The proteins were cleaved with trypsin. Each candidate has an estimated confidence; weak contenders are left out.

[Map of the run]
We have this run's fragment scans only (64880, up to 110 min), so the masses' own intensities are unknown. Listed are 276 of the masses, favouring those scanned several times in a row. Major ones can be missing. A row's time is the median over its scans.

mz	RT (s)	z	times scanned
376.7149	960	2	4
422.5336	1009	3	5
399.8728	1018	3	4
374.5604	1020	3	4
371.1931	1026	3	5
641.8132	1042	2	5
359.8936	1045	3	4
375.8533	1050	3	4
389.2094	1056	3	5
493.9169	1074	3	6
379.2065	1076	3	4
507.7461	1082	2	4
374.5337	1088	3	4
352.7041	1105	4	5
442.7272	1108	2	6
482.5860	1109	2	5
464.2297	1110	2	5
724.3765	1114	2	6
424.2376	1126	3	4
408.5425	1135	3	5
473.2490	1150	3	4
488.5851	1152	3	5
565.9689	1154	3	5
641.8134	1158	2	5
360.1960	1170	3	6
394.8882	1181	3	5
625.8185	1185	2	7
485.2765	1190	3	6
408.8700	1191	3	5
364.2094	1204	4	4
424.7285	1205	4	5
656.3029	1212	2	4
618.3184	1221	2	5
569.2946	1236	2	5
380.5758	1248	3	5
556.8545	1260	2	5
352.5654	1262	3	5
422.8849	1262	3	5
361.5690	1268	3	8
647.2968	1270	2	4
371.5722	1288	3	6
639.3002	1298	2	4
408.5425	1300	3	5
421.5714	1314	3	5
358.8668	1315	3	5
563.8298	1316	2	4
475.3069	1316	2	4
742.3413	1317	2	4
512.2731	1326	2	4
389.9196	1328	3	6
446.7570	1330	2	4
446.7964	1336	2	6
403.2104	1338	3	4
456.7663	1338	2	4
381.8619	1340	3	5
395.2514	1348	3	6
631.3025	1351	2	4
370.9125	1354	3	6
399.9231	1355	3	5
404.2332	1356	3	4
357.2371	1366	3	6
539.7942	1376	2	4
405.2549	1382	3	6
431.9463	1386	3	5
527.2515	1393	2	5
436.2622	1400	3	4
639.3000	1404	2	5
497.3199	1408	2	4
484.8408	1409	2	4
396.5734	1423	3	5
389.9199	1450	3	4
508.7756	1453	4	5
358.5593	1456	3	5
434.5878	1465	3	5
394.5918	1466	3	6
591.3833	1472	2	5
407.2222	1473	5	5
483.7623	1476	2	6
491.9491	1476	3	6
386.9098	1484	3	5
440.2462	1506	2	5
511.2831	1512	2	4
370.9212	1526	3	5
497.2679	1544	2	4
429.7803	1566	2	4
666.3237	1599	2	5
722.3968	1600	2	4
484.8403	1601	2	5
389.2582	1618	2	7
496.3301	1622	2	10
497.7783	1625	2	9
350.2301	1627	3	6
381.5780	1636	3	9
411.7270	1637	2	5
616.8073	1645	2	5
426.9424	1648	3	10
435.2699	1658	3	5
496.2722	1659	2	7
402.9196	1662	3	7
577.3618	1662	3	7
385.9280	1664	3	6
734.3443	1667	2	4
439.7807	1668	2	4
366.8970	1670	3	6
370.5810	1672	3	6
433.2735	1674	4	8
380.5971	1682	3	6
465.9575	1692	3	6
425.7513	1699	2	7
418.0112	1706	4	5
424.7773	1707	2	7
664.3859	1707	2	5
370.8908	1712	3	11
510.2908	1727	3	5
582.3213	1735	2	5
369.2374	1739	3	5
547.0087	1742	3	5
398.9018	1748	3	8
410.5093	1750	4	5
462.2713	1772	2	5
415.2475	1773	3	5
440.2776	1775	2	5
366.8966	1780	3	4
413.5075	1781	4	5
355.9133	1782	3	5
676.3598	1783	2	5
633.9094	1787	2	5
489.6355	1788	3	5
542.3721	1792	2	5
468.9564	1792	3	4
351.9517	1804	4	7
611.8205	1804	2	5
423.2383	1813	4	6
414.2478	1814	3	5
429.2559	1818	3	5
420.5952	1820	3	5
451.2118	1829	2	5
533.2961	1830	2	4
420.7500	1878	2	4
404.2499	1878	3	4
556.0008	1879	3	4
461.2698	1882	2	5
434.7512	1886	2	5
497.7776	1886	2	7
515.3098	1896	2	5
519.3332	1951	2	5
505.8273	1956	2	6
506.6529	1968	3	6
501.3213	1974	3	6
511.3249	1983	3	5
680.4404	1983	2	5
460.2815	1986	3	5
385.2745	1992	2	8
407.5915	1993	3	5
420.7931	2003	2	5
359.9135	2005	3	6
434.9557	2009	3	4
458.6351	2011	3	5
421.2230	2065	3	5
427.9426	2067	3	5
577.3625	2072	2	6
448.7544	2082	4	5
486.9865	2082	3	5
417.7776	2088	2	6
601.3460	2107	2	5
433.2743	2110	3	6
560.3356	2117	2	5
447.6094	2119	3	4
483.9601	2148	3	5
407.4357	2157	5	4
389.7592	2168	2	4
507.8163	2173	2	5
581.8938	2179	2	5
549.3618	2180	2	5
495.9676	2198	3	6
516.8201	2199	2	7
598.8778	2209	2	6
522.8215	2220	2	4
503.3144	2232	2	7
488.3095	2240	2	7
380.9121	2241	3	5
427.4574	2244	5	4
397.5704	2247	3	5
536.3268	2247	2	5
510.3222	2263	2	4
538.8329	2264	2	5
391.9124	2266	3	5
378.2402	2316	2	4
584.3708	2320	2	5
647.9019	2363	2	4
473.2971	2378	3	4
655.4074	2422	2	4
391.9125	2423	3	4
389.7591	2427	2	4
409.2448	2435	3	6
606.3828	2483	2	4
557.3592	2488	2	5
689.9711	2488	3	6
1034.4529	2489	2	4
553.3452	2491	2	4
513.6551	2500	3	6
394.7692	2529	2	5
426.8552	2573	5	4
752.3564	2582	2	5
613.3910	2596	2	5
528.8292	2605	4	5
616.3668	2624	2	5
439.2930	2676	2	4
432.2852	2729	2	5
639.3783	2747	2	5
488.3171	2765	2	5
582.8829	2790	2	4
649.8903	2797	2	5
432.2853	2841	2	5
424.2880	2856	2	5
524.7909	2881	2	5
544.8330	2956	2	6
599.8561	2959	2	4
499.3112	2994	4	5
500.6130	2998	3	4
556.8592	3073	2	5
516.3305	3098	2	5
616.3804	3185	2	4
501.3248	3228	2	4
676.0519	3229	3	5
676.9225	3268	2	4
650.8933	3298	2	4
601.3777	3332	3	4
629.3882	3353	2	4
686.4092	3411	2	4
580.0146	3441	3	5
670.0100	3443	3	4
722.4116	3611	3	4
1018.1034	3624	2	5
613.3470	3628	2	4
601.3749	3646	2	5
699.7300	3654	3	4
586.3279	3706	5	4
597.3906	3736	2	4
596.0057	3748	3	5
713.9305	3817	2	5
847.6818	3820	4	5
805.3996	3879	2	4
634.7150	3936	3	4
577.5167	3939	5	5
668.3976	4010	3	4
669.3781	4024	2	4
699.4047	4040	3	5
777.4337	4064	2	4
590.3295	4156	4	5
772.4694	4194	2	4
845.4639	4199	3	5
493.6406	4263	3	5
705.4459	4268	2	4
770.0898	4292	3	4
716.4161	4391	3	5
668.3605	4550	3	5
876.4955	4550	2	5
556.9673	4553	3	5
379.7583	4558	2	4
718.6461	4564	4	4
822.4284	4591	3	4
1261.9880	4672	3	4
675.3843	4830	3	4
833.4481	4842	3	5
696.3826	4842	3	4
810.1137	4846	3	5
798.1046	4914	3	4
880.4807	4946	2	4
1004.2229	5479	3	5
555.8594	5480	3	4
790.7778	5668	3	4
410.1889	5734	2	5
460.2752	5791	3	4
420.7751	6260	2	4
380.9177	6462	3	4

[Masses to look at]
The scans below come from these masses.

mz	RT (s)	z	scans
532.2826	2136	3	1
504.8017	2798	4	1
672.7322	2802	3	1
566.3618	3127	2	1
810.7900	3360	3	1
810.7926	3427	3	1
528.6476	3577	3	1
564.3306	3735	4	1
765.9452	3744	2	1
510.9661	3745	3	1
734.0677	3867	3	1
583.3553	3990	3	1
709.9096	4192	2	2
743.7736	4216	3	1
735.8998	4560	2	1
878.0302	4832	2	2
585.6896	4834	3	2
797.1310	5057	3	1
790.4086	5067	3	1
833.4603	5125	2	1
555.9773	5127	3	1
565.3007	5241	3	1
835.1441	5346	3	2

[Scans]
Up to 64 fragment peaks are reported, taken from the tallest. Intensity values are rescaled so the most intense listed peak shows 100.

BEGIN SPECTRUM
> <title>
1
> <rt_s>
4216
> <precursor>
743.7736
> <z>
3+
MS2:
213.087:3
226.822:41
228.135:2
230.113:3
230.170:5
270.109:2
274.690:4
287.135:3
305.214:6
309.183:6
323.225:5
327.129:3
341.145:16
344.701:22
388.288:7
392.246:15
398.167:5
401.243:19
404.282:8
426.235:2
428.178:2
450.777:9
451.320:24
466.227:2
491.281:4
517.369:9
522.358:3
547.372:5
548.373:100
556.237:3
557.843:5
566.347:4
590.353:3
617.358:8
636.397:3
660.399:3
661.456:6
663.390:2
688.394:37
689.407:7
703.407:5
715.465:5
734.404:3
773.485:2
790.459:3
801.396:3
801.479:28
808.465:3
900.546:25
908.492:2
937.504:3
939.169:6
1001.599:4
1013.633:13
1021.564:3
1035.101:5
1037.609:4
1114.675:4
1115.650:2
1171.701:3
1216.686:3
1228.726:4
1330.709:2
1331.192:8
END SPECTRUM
Fragment assignments: 451.32 -> y(1) +K[TMTpro], 548.37 -> y(2) +P, 274.69 -> y(2)++, 661.46 -> y(3) +I, 1001.60 -> y(6) +PDQ, 1216.69 -> y(9) +TGG, 392.25 -> b(1) +[TMTpro]-S, 617.36 -> b(3) +PQ, 688.39 -> b(4) +A, 801.48 -> b(5) +I, 900.55 -> b(6) +V, 1013.63 -> b(7) +I, 1114.68 -> b(8) +T, 1171.70 -> b(9) +G, 1228.73 -> b(10) +G, 660.40 -> a(4), 773.49 -> a(5), 213.09 -> internal PD, 270.11 -> internal GPD, 327.13 -> internal GGPD, 341.15 -> internal PDQ, 398.17 -> internal GPDQ, 305.21 -> intact tag
Proposed sequence: [TMTpro]-SPQAIVITGGPDQIPK[TMTpro] [99%]

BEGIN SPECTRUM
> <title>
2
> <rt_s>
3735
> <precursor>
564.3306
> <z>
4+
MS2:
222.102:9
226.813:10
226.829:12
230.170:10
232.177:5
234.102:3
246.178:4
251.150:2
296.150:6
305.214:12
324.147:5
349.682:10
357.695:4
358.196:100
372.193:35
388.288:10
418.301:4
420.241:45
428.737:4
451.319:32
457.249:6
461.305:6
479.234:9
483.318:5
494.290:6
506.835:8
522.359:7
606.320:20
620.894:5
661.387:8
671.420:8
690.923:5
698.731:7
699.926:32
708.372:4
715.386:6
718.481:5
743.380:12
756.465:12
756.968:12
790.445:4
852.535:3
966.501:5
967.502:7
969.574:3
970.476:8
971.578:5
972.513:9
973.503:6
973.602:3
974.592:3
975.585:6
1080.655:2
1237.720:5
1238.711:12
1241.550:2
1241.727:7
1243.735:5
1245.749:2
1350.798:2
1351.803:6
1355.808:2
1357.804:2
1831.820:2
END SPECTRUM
Fragment assignments: 451.32 -> y(1) +K[TMTpro], 506.84 -> y(3)++ +EK[TMTpro], 620.89 -> y(5)++ +DI, 671.42 -> y(6)++ +T, 699.93 -> y(7)++ +G, 756.47 -> y(8)++ +L, 420.24 -> b(1) +[TMTpro]-D, 606.32 -> b(2) +W, 743.38 -> b(3) +H, 372.19 -> b(3)++, 428.74 -> b(4)++ +L, 457.25 -> b(5)++ +G, 690.92 -> y(7)-H2O++, 715.39 -> a(3), 305.21 -> intact tag, 756.97 -> y(8)++ 13C
Proposed sequence: [TMTpro]-DWHLGTDIEK[TMTpro]K[TMTpro] [99%]

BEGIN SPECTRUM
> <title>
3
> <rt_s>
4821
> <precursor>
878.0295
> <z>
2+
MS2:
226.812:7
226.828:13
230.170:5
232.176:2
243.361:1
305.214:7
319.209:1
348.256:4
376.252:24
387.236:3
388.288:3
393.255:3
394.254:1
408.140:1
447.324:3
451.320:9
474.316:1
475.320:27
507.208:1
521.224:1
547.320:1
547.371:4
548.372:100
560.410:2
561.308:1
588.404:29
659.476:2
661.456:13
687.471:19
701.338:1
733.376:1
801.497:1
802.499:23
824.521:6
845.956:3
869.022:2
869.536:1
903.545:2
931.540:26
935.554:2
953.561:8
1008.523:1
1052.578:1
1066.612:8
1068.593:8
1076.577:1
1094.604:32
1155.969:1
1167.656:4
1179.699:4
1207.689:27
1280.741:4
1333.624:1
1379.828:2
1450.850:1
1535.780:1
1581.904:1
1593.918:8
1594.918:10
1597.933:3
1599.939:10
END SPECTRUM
Fragment assignments: 451.32 -> y(1) +K[TMTpro], 548.37 -> y(2) +P, 661.46 -> y(3) +L, 824.52 -> y(4) +Y, 953.56 -> y(5) +E, 1068.59 -> y(6) +D, 1167.66 -> y(7) +V, 1280.74 -> y(8) +L, 376.25 -> b(1) +[TMTpro]-A, 475.32 -> b(2) +V, 588.40 -> b(3) +L, 687.47 -> b(4) +V, 802.50 -> b(5) +D, 931.54 -> b(6) +E, 1094.60 -> b(7) +Y, 1207.69 -> b(8) +L, 935.55 -> y(5)-H2O, 348.26 -> a(1), 447.32 -> a(2), 560.41 -> a(3), 659.48 -> a(4), 903.55 -> a(6), 1066.61 -> a(7), 1179.70 -> a(8), 869.02 -> p-H2O++, 408.14 -> internal DEY, 507.21 -> internal VDEY, 521.22 -> internal DEYL, 305.21 -> intact tag
Proposed sequence: [TMTpro]-AVLVDEYLPK[TMTpro] [99%]

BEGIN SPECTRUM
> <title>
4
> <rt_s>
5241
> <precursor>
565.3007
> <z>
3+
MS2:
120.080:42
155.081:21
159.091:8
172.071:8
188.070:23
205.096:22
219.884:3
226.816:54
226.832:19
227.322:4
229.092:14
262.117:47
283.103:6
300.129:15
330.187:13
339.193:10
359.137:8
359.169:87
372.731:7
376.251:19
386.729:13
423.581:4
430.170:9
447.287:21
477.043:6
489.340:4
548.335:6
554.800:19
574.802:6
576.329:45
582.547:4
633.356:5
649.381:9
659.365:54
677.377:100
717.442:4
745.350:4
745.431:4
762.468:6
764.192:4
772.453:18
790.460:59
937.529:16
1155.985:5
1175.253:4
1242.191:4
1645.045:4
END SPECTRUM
Fragment assignments: 205.10 -> y(1) +W, 262.12 -> y(2) +G, 359.17 -> y(3) +P, 376.25 -> b(1) +[TMTpro]-A, 447.29 -> b(2) +A, 576.33 -> b(3) +E, 677.38 -> b(4) +T, 790.46 -> b(5) +I, 937.53 -> b(6) +F, 659.37 -> b(4)-H2O, 772.45 -> b(5)-H2O, 548.34 -> a(3), 649.38 -> a(4), 762.47 -> a(5), 155.08 -> internal PG, 172.07 -> internal NG, 229.09 -> internal NGG, 300.13 -> internal NGGA, 120.08 -> immonium F, 159.09 -> immonium W
Proposed sequence: [TMTpro]-AAETIFNGGAVPGW [99%]

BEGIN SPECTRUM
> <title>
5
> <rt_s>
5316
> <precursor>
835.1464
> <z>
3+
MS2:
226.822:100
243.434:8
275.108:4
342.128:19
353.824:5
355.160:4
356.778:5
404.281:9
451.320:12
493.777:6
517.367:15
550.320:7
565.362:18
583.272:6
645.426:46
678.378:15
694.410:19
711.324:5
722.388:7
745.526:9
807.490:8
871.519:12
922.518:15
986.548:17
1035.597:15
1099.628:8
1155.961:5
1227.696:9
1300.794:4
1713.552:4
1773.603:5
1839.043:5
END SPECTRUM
Fragment assignments: 451.32 -> y(1) +K[TMTpro], 565.36 -> y(2) +N, 694.41 -> y(3) +E, 807.49 -> y(4) +L, 922.52 -> y(5) +D, 1035.60 -> y(6) +L, 404.28 -> b(1) +[TMTpro]-V, 517.37 -> b(2) +I, 645.43 -> b(3) +Q, 871.52 -> b(5) +PE, 986.55 -> b(6) +D, 1099.63 -> b(7) +L, 1227.70 -> b(8) +Q, 342.13 -> internal PED, 355.16 -> internal QPE, 583.27 -> internal PEDLQ
Proposed sequence: [TMTpro]-VIQPEDLQQILDLENK[TMTpro] [99%]

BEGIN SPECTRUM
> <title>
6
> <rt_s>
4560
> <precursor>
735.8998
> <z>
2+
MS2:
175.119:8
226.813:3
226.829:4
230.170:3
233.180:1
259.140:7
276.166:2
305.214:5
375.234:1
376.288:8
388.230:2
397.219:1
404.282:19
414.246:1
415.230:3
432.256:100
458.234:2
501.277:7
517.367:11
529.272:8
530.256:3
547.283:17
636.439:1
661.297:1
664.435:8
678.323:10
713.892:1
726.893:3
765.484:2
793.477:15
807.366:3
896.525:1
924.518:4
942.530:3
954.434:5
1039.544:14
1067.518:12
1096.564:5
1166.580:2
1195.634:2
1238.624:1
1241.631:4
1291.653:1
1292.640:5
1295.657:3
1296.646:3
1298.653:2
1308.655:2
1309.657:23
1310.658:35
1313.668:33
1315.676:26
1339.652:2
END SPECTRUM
Fragment assignments: 175.12 -> y(1) +R, 276.17 -> y(2) +T, 375.23 -> y(3) +V, 432.26 -> y(4) +G, 547.28 -> y(5) +N[Deamidated], 678.32 -> y(6) +M, 807.37 -> y(7) +E, 954.43 -> y(8) +F, 1067.52 -> y(9) +L, 404.28 -> b(1) +[TMTpro]-V, 517.37 -> b(2) +L, 664.44 -> b(3) +F, 793.48 -> b(4) +E, 924.52 -> b(5) +M, 1039.54 -> b(6) +N[Deamidated], 1096.56 -> b(7) +G, 1195.63 -> b(8) +V, 259.14 -> y(2)-NH3, 414.25 -> y(4)-H2O, 415.23 -> y(4)-NH3, 529.27 -> y(5)-H2O, 530.26 -> y(5)-NH3, 661.30 -> y(6)-NH3, 376.29 -> a(1), 636.44 -> a(3), 765.48 -> a(4), 896.53 -> a(5), 726.89 -> p-H2O++, 305.21 -> intact tag
Proposed sequence: [TMTpro]-VLFEMN[Deamidated]GVTR [99%]

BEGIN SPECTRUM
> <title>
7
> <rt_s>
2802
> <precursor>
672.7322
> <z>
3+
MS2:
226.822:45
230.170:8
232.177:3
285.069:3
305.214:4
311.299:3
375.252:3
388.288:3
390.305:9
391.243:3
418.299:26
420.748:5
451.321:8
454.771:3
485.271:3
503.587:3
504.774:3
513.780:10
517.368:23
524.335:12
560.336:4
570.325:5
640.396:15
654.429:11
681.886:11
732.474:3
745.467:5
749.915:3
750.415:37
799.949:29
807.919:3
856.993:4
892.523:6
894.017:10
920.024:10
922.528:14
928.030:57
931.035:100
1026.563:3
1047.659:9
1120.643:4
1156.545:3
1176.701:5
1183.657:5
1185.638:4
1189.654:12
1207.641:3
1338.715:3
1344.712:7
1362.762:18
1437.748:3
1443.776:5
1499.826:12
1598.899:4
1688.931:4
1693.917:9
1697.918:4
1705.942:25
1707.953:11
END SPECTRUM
Fragment assignments: 375.25 -> y(4)++, 1047.66 -> y(7) +GLQ, 524.34 -> y(7)++, 1176.70 -> y(8) +E, 1362.76 -> y(10) +GE, 681.89 -> y(10)++, 1499.83 -> y(11) +H, 750.42 -> y(11)++, 1598.90 -> y(12) +V, 799.95 -> y(12)++, 418.30 -> b(1) +[TMTpro]-L, 517.37 -> b(2) +V, 654.43 -> b(3) +H, 420.75 -> b(5)++ +GE, 485.27 -> b(6)++ +E, 1026.56 -> b(7) +G, 513.78 -> b(7)++, 570.33 -> b(8)++ +L, 732.47 -> y(4)-NH3, 504.77 -> b(7)-H2O++, 390.31 -> a(1), 305.21 -> intact tag
Proposed sequence: [TMTpro]-LVHGEEGLQAAK[TMTpro]R [99%]

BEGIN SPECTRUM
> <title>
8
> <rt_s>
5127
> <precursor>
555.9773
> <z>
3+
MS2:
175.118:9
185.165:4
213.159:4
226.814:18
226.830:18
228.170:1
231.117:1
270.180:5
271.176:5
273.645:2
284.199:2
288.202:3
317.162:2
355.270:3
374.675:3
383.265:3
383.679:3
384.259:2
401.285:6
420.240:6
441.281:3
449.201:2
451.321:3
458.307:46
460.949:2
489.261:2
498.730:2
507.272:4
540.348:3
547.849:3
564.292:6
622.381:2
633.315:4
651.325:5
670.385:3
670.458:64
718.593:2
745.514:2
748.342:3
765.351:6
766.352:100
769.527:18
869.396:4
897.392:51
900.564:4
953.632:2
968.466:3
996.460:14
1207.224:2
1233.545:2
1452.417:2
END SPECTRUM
Fragment assignments: 175.12 -> y(1) +R, 288.20 -> y(2) +L, 401.29 -> y(3) +L, 458.31 -> y(4) +G, 670.46 -> y(6) +LV, 769.53 -> y(7) +V, 900.56 -> y(8) +M, 420.24 -> b(1) +[TMTpro]-D, 507.27 -> b(2) +S, 564.29 -> b(3) +G, 651.33 -> b(4) +S, 766.35 -> b(5) +D, 897.39 -> b(6) +M, 996.46 -> b(7) +V, 271.18 -> y(2)-NH3, 384.26 -> y(3)-NH3, 441.28 -> y(4)-NH3, 540.35 -> y(5)-NH3, 489.26 -> b(2)-H2O, 633.32 -> b(4)-H2O, 748.34 -> b(5)-H2O, 869.40 -> a(6), 968.47 -> a(7), 185.17 -> internal VL-CO, 213.16 -> internal VL, 231.12 -> internal MV, 270.18 -> internal LVG, 383.27 -> internal LVGL
Proposed sequence: [TMTpro]-DSGSDMVLVGLLR [99%]

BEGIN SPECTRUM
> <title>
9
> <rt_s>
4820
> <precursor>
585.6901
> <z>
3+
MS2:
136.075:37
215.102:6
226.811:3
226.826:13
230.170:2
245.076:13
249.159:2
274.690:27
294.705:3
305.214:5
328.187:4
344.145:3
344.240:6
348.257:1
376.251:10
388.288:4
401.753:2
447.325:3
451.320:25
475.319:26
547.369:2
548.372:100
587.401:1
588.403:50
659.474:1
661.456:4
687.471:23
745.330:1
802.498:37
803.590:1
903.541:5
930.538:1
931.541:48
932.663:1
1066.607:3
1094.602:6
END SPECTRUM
Same neutral mass as scan 3, at another charge and at about the same time. Shared peaks include scan 3's b(3), b(4), b(5), b(6), b(7), y(1), y(2) and y(3).
Fragment assignments: 451.32 -> y(1) +K[TMTpro], 548.37 -> y(2) +P, 274.69 -> y(2)++, 661.46 -> y(3) +L, 376.25 -> b(1) +[TMTpro]-A, 475.32 -> b(2) +V, 588.40 -> b(3) +L, 687.47 -> b(4) +V, 802.50 -> b(5) +D, 931.54 -> b(6) +E, 1094.60 -> b(7) +Y, 348.26 -> a(1), 447.33 -> a(2), 659.47 -> a(4), 903.54 -> a(6), 1066.61 -> a(7), 215.10 -> internal VD, 245.08 -> internal DE, 328.19 -> internal LVD, 344.15 -> internal VDE, 136.08 -> immonium Y, 305.21 -> intact tag
Proposed sequence: [TMTpro]-AVLVDEYLPK[TMTpro] [99%]

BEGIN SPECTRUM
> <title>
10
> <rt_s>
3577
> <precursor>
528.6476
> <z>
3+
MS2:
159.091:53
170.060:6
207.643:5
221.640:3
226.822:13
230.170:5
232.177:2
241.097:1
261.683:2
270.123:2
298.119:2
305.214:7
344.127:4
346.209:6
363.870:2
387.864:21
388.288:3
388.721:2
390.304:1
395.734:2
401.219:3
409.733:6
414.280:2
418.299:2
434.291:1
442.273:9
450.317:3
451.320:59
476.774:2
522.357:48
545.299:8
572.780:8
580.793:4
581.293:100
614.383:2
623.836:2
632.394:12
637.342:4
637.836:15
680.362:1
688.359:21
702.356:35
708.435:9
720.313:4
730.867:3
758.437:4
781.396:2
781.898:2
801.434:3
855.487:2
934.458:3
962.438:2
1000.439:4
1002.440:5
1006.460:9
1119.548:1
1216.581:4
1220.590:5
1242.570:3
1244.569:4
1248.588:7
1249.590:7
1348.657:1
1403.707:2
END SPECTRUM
Fragment assignments: 451.32 -> y(1) +K[TMTpro], 614.38 -> y(2) +Y, 758.44 -> y(4) +GS, 855.49 -> y(5) +P, 476.77 -> y(6)++ +P, 418.30 -> b(1) +[TMTpro]-I, 632.39 -> b(3) +VD, 434.29 -> y(1)-NH3, 390.30 -> a(1), 305.21 -> intact tag
Proposed sequence: [TMTpro]-IVDPPGSYK[TMTpro] [90%]

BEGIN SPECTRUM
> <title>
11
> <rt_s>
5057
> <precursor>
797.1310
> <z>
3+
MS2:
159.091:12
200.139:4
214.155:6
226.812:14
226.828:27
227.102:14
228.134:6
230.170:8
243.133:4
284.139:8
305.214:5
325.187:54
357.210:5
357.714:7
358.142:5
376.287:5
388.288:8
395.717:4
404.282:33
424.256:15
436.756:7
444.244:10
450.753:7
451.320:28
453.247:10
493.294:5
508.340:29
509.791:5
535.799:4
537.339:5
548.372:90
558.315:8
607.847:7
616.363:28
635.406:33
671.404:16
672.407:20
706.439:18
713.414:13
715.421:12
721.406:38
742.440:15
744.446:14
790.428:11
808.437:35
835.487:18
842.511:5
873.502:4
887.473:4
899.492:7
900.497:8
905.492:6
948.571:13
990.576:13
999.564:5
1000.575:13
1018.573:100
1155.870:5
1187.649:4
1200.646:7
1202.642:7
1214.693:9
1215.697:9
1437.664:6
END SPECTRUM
Fragment assignments: 451.32 -> y(1) +K[TMTpro], 548.37 -> y(2) +P, 635.41 -> y(3) +S, 706.44 -> y(4) +A, 835.49 -> y(5) +E, 948.57 -> y(6) +L, 493.29 -> b(2) +[TMTpro]-TS, 721.41 -> b(4) +LD, 808.44 -> b(5) +S, 905.49 -> b(6) +P, 1018.57 -> b(7) +L, 1214.69 -> b(9) +PV, 790.43 -> b(5)-H2O, 887.47 -> b(6)-H2O, 990.58 -> a(7), 200.14 -> internal VQ-CO, 228.13 -> internal VQ, 243.13 -> internal LE, 325.19 -> internal PVQ, 424.26 -> internal PVQV, 537.34 -> internal PVQVL, 305.21 -> intact tag, 1215.70 -> b(9) 13C
Proposed sequence: [TMTpro]-TSLDSPLPVQVLEASPK[TMTpro] [99%]

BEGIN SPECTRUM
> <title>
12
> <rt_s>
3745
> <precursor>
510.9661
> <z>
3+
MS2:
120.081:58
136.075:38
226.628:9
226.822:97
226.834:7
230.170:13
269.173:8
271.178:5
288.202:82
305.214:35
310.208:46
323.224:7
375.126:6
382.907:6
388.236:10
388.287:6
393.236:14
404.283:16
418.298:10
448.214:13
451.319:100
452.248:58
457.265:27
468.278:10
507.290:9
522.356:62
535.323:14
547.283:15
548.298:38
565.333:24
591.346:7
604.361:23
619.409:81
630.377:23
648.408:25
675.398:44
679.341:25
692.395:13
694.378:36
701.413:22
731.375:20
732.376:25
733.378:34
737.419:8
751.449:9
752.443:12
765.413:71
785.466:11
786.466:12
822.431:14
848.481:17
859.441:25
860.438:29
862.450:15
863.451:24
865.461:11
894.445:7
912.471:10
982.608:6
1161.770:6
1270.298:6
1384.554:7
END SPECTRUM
Fragment assignments: 451.32 -> y(1) +K[TMTpro], 522.36 -> y(2) +A, 619.41 -> y(3) +P, 310.21 -> y(3)++, 452.25 -> b(1) +[TMTpro]-M[Oxidation], 565.33 -> b(2) +I, 694.38 -> b(3) +E, 765.41 -> b(4) +A, 912.47 -> b(5) +F, 630.38 -> b(3)-CH4SO, 701.41 -> b(4)-CH4SO, 848.48 -> b(5)-CH4SO, 737.42 -> a(4), 120.08 -> immonium F, 305.21 -> intact tag
Proposed sequence: [TMTpro]-M[Oxidation]IEAFPAK[TMTpro] [99%]

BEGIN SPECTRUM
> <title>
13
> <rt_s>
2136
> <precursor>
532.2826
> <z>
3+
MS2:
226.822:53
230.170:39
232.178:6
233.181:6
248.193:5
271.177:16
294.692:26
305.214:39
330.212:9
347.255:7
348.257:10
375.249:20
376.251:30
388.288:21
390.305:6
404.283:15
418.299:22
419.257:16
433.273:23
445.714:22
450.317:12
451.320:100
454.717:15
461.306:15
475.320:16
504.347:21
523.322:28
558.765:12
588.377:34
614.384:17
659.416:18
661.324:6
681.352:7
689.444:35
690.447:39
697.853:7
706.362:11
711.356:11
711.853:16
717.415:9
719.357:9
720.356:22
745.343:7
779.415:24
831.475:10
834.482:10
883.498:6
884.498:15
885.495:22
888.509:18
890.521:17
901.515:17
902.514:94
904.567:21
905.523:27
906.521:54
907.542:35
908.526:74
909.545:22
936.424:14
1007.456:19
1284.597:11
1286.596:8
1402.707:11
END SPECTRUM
Fragment assignments: 451.32 -> y(1) +K[TMTpro], 588.38 -> y(2) +H, 294.69 -> y(2)++, 659.42 -> y(3) +A, 330.21 -> y(3)++, 936.42 -> b(7), 1007.46 -> b(8) +A, 305.21 -> intact tag
Proposed sequence: [Acetyl]-M[Oxidation]DTRFVQAHK[TMTpro] [85%]

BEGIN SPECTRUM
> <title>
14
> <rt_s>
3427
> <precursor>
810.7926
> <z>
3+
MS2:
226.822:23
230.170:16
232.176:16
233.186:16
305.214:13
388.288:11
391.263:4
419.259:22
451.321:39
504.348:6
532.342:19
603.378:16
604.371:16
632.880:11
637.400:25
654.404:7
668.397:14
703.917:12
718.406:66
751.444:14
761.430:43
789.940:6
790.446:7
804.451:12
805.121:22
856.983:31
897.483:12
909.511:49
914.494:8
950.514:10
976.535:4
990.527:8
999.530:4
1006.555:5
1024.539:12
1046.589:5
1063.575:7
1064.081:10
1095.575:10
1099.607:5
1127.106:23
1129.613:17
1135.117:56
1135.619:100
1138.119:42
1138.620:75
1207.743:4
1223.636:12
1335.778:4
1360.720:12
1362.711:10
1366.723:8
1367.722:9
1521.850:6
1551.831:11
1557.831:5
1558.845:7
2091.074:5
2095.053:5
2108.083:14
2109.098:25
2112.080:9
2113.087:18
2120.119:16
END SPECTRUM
Fragment assignments: 451.32 -> y(1) +K[TMTpro], 637.40 -> y(2) +W, 751.44 -> y(3) +N, 909.51 -> y(5) +GT, 1024.54 -> y(6) +D, 1095.58 -> y(7) +A, 1223.64 -> y(9) +GA, 856.98 -> y(11)++ +GK[TMTpro], 914.49 -> y(12)++ +D, 1006.56 -> y(14)++ +LA, 419.26 -> b(1) +[TMTpro]-N, 532.34 -> b(2) +L, 603.38 -> b(3) +A, 718.41 -> b(4) +D, 604.37 -> b(6)++ +GK[TMTpro], 632.88 -> b(7)++ +G, 1335.78 -> b(8) +A, 668.40 -> b(8)++, 703.92 -> b(9)++ +A, 1521.85 -> b(10) +D, 761.43 -> b(10)++, 789.94 -> b(11)++ +G, 897.48 -> b(13)++ +TN, 990.53 -> b(14)++ +W, 391.26 -> a(1), 504.35 -> a(2), 805.12 -> p-NH3+++, 305.21 -> intact tag, 790.45 -> b(11)++ 13C
Proposed sequence: [TMTpro]-NLADGK[TMTpro]GAADGTNWK[TMTpro] [99%]

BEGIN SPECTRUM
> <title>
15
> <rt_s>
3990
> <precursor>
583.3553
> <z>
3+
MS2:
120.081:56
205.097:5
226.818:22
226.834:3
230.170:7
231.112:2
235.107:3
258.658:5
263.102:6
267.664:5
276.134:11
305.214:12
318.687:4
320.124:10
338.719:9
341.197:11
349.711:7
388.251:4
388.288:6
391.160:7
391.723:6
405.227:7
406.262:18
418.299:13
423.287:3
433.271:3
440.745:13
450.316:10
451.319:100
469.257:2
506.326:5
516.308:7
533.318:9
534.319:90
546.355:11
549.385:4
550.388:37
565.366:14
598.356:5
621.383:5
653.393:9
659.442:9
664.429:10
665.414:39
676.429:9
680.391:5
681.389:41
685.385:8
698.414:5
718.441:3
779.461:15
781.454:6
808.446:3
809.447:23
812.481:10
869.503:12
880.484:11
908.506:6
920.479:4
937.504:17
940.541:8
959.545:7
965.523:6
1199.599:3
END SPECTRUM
Fragment assignments: 451.32 -> y(1) +K[TMTpro], 676.43 -> y(3) +PQ, 338.72 -> y(3)++, 433.27 -> b(2) +[TMTpro]-AG, 546.36 -> b(3) +L, 659.44 -> b(4) +I, 959.55 -> b(7) +QDG, 305.21 -> intact tag
Proposed sequence: [TMTpro]-AGLIQDGLPQK[TMTpro] [35%]

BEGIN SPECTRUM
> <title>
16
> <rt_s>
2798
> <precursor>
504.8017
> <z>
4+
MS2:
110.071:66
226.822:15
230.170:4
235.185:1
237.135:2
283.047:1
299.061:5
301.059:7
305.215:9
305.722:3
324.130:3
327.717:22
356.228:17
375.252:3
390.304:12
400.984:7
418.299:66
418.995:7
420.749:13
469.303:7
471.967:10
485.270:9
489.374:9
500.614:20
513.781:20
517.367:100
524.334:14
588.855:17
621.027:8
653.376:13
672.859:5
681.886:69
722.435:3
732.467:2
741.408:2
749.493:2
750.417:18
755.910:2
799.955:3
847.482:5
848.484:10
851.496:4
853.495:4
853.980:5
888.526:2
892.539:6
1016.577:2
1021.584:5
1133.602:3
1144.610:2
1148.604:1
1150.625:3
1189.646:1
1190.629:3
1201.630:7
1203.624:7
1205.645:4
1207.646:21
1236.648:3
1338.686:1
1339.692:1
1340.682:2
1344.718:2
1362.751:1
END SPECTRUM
The same neutral mass as scan 7, at another charge and at about the same time. The peaks in common include that scan's b(5)++, b(6)++, b(7)++, y(4)++, y(7)++, y(10)++, y(11)++ and y(12)++.
Fragment assignments: 226.82 -> y(3)+++ +AK[TMTpro]R, 749.49 -> y(4) +A, 375.25 -> y(4)++, 524.33 -> y(7)++ +GLQ, 588.86 -> y(8)++ +E, 653.38 -> y(9)++ +E, 681.89 -> y(10)++ +G, 750.42 -> y(11)++ +H, 500.61 -> y(11)+++, 799.96 -> y(12)++ +V, 418.30 -> b(1) +[TMTpro]-L, 517.37 -> b(2) +V, 327.72 -> b(3)++ +H, 356.23 -> b(4)++ +G, 420.75 -> b(5)++ +E, 485.27 -> b(6)++ +E, 513.78 -> b(7)++ +G, 732.47 -> y(4)-NH3, 741.41 -> y(11)-H2O++, 390.30 -> a(1), 489.37 -> a(2), 237.14 -> internal VH, 324.13 -> internal HGE, 110.07 -> immonium H, 305.22 -> intact tag
Proposed sequence: [TMTpro]-LVHGEEGLQAAK[TMTpro]R [99%]

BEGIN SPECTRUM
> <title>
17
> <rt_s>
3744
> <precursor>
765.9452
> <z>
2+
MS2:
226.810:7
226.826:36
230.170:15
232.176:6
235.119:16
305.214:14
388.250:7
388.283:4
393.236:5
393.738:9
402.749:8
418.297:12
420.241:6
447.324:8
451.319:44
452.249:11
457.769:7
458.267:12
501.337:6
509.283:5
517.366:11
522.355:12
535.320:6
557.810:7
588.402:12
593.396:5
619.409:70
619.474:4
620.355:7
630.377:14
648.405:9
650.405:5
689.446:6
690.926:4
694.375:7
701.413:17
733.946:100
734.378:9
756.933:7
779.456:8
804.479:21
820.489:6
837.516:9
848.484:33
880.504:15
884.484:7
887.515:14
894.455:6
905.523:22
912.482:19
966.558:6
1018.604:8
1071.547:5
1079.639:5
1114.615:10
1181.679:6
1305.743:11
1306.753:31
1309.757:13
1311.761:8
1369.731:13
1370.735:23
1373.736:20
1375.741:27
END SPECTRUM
Same neutral mass as scan 12, in a different charge state and at about the same time. The peaks in common include that scan's b(1), b(3), b(5), y(1), y(2) and y(3).
Fragment assignments: 451.32 -> y(1) +K[TMTpro], 522.36 -> y(2) +A, 619.41 -> y(3) +P, 837.52 -> y(5) +AF, 966.56 -> y(6) +E, 1079.64 -> y(7) +I, 452.25 -> b(1) +[TMTpro]-M[Oxidation], 694.38 -> b(3) +IE, 912.48 -> b(5) +AF, 820.49 -> y(5)-NH3, 501.34 -> b(2)-CH4SO, 630.38 -> b(3)-CH4SO, 701.41 -> b(4)-CH4SO, 848.48 -> b(5)-CH4SO, 884.48 -> a(5), 733.95 -> p-CH4SO++, 756.93 -> p-H2O++, 305.21 -> intact tag
Proposed sequence: [TMTpro]-M[Oxidation]IEAFPAK[TMTpro] [99%]

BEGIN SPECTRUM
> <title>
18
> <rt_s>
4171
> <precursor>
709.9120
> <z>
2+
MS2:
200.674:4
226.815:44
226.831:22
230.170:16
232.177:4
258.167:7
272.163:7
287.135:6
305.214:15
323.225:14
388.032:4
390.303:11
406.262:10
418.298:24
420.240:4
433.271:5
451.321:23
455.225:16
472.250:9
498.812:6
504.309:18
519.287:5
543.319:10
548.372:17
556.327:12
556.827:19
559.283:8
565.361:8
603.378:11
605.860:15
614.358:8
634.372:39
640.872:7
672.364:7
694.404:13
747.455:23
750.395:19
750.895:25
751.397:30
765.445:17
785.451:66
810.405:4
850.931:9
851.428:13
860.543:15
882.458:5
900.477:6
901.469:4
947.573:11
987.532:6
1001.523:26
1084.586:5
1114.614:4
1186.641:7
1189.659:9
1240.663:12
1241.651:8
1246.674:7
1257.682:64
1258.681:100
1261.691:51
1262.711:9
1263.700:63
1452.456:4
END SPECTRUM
Fragment assignments: 472.25 -> y(4), 559.28 -> y(5) +S, 672.36 -> y(6) +I, 785.45 -> y(7) +I, 900.48 -> y(8) +D, 1001.52 -> y(9) +T, 418.30 -> b(1) +[TMTpro]-L, 634.37 -> b(3) +TD, 747.46 -> b(4) +I, 860.54 -> b(5) +I, 947.57 -> b(6) +S, 287.14 -> y(2)-NH3, 455.23 -> y(4)-NH3, 390.30 -> a(1), 305.21 -> intact tag
Proposed sequence: [TMTpro]-LTDIISPAER [99%]

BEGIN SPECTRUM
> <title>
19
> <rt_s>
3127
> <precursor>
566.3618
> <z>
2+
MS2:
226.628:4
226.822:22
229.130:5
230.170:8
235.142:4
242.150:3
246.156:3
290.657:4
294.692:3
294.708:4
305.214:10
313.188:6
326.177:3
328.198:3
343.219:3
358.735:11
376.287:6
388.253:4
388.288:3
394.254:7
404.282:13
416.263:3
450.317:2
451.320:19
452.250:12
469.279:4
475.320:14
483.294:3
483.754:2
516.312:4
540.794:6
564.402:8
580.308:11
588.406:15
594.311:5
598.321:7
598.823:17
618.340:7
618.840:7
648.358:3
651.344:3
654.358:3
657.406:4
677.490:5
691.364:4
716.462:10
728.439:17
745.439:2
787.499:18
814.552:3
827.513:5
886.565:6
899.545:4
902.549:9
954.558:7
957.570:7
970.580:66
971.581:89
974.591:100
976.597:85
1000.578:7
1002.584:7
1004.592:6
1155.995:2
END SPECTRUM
Fragment assignments: 246.16 -> y(2) +AR, 416.26 -> y(4) +AV, 657.41 -> y(6) +IQ, 728.44 -> y(7) +A, 404.28 -> b(1) +[TMTpro]-V, 475.32 -> b(2) +A, 588.41 -> b(3) +I, 716.46 -> b(4) +Q, 787.50 -> b(5) +A, 886.57 -> b(6) +V, 229.13 -> y(2)-NH3, 328.20 -> y(3)-NH3, 376.29 -> a(1), 305.21 -> intact tag
Proposed sequence: [TMTpro]-VAIQAVAR [99%]

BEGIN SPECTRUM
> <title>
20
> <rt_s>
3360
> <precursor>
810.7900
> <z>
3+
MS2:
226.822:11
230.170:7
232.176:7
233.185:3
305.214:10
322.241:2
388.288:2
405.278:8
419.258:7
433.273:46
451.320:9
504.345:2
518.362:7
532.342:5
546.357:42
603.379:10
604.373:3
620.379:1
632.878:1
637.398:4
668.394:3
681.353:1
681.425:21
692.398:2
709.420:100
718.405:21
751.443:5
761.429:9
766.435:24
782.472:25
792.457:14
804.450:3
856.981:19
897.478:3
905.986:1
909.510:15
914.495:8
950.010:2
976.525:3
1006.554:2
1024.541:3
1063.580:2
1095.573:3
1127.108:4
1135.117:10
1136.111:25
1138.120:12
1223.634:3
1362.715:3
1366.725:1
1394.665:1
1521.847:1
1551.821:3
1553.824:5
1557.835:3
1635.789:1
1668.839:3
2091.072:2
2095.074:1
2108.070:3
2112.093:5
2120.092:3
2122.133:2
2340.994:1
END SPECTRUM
The same precursor as scan 14. The peaks in common include scan 14's y(3), y(5), y(6), y(7), y(9), y(11)++, y(12)++ and y(14)++.
Fragment assignments: 451.32 -> y(1) +K[TMTpro], 637.40 -> y(2) +W, 751.44 -> y(3) +N, 909.51 -> y(5) +GT, 1024.54 -> y(6) +D, 1095.57 -> y(7) +A, 1223.63 -> y(9) +GA, 856.98 -> y(11)++ +GK[TMTpro], 914.50 -> y(12)++ +D, 950.01 -> y(13)++ +A, 1006.55 -> y(14)++ +L, 419.26 -> b(1) +[TMTpro]-N, 532.34 -> b(2) +L, 603.38 -> b(3) +A, 718.41 -> b(4) +D, 604.37 -> b(6)++ +GK[TMTpro], 632.88 -> b(7)++ +G, 668.39 -> b(8)++ +A, 1521.85 -> b(10) +AD, 761.43 -> b(10)++, 897.48 -> b(13)++ +GTN, 620.38 -> y(2)-NH3, 905.99 -> y(12)-NH3++, 504.35 -> a(2), 305.21 -> intact tag
Proposed sequence: [TMTpro]-NLADGK[TMTpro]GAADGTNWK[TMTpro] [99%]

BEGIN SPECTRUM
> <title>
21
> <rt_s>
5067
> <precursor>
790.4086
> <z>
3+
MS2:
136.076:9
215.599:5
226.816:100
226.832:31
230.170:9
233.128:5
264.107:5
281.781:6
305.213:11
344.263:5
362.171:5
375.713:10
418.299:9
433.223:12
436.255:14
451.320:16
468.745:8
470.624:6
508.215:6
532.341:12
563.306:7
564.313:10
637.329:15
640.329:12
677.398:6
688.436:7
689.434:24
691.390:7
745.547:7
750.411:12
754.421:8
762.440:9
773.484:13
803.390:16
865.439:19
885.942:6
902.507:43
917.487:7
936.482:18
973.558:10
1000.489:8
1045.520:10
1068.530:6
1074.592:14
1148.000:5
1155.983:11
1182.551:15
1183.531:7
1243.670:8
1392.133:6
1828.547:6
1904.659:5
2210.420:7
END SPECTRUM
Fragment assignments: 902.51 -> y(8), 1074.59 -> y(10) +TA, 436.26 -> b(1) +[TMTpro]-M, 637.33 -> b(3) +SN, 750.41 -> b(4) +L, 865.44 -> b(5) +D, 936.48 -> b(6) +A, 1182.55 -> b(8) +MD, 362.17 -> internal PYT, 136.08 -> immonium Y, 305.21 -> intact tag
Proposed sequence: [TMTpro]-MSNLDAMDITAPYTPGVLR [99%]

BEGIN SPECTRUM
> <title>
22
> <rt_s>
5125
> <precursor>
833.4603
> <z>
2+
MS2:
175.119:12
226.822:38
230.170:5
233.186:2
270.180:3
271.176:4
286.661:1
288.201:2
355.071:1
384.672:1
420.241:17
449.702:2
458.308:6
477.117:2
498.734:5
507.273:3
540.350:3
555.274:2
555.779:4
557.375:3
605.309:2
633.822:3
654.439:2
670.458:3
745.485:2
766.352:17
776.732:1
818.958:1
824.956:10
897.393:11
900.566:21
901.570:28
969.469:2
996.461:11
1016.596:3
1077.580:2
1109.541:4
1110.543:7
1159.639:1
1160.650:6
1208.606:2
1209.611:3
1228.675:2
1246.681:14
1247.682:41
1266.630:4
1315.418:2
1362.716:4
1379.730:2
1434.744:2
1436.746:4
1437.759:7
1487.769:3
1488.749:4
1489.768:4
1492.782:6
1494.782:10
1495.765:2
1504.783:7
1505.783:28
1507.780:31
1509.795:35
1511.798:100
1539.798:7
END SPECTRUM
Same neutral mass as scan 8, at another charge and at about the same time. Recurring here: scan 8's b(5), b(6), b(7), y(1), y(2), y(4), y(6) and y(8).
Fragment assignments: 175.12 -> y(1) +R, 288.20 -> y(2) +L, 458.31 -> y(4) +GL, 557.38 -> y(5) +V, 670.46 -> y(6) +L, 900.57 -> y(8) +MV, 1159.64 -> y(11) +GSD, 1246.68 -> y(12) +S, 420.24 -> b(1) +[TMTpro]-D, 507.27 -> b(2) +S, 766.35 -> b(5) +GSD, 897.39 -> b(6) +M, 996.46 -> b(7) +V, 1109.54 -> b(8) +L, 1208.61 -> b(9) +V, 271.18 -> y(2)-NH3, 540.35 -> y(5)-NH3, 1228.68 -> y(12)-H2O, 824.96 -> p-NH3++, 270.18 -> internal LVG, 1209.61 -> b(9) 13C
Proposed sequence: [TMTpro]-DSGSDMVLVGLLR [99%]

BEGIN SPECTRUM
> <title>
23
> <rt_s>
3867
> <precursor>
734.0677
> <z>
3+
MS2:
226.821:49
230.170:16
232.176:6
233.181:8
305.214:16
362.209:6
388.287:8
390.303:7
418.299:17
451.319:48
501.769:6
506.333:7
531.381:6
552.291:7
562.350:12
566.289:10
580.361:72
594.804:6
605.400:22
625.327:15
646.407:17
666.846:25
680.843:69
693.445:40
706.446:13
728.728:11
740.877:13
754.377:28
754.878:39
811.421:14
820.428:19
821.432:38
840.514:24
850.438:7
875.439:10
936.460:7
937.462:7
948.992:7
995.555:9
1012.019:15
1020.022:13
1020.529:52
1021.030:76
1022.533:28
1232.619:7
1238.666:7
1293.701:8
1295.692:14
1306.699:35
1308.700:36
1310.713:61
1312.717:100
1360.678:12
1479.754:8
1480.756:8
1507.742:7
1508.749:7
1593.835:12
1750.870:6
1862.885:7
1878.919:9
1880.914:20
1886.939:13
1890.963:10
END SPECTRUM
Fragment assignments: 451.32 -> y(1) +K[TMTpro], 580.36 -> y(2) +E, 693.45 -> y(3) +I, 840.51 -> y(4) +F, 362.21 -> b(3)++ +[TMTpro]-FRD, 566.29 -> b(7)++, 1232.62 -> b(8) +T, 1360.68 -> b(9) +Q, 680.84 -> b(9)++, 1507.74 -> b(10) +F, 754.38 -> b(10)++, 875.44 -> b(12)++ +IE, 562.35 -> y(2)-H2O, 850.44 -> b(5)-NH3, 1479.75 -> a(10), 305.21 -> intact tag, 754.88 -> b(10)++ 13C, 1480.76 -> a(10) 13C, 1508.75 -> b(10) 13C
Proposed sequence: [TMTpro]-FRDGSYTTQFIEK[TMTpro] [99%]

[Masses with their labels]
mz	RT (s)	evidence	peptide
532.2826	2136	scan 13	[Acetyl]-M[Oxidation]DTRFVQAHK[TMTpro]
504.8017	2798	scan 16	[TMTpro]-LVHGEEGLQAAK[TMTpro]R
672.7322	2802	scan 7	[TMTpro]-LVHGEEGLQAAK[TMTpro]R
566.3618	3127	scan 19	[TMTpro]-VAIQAVAR
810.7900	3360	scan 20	[TMTpro]-NLADGK[TMTpro]GAADGTNWK[TMTpro]
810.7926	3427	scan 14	[TMTpro]-NLADGK[TMTpro]GAADGTNWK[TMTpro]
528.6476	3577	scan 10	[TMTpro]-IVDPPGSYK[TMTpro]
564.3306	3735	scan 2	[TMTpro]-DWHLGTDIEK[TMTpro]K[TMTpro]
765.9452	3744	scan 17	[TMTpro]-M[Oxidation]IEAFPAK[TMTpro]
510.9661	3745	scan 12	[TMTpro]-M[Oxidation]IEAFPAK[TMTpro]
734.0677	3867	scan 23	[TMTpro]-FRDGSYTTQFIEK[TMTpro]
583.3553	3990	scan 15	[TMTpro]-AGLIQDGLPQK[TMTpro] (only a guess)
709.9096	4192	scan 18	[TMTpro]-LTDIISPAER
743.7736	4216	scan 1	[TMTpro]-SPQAIVITGGPDQIPK[TMTpro]
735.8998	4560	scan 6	[TMTpro]-VLFEMN[Deamidated]GVTR
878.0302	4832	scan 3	[TMTpro]-AVLVDEYLPK[TMTpro]
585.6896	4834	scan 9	[TMTpro]-AVLVDEYLPK[TMTpro]
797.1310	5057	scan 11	[TMTpro]-TSLDSPLPVQVLEASPK[TMTpro]
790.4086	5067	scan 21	[TMTpro]-MSNLDAMDITAPYTPGVLR
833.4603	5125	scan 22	[TMTpro]-DSGSDMVLVGLLR
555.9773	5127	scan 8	[TMTpro]-DSGSDMVLVGLLR
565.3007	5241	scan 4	[TMTpro]-AAETIFNGGAVPGW
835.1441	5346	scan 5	[TMTpro]-VIQPEDLQQILDLENK[TMTpro]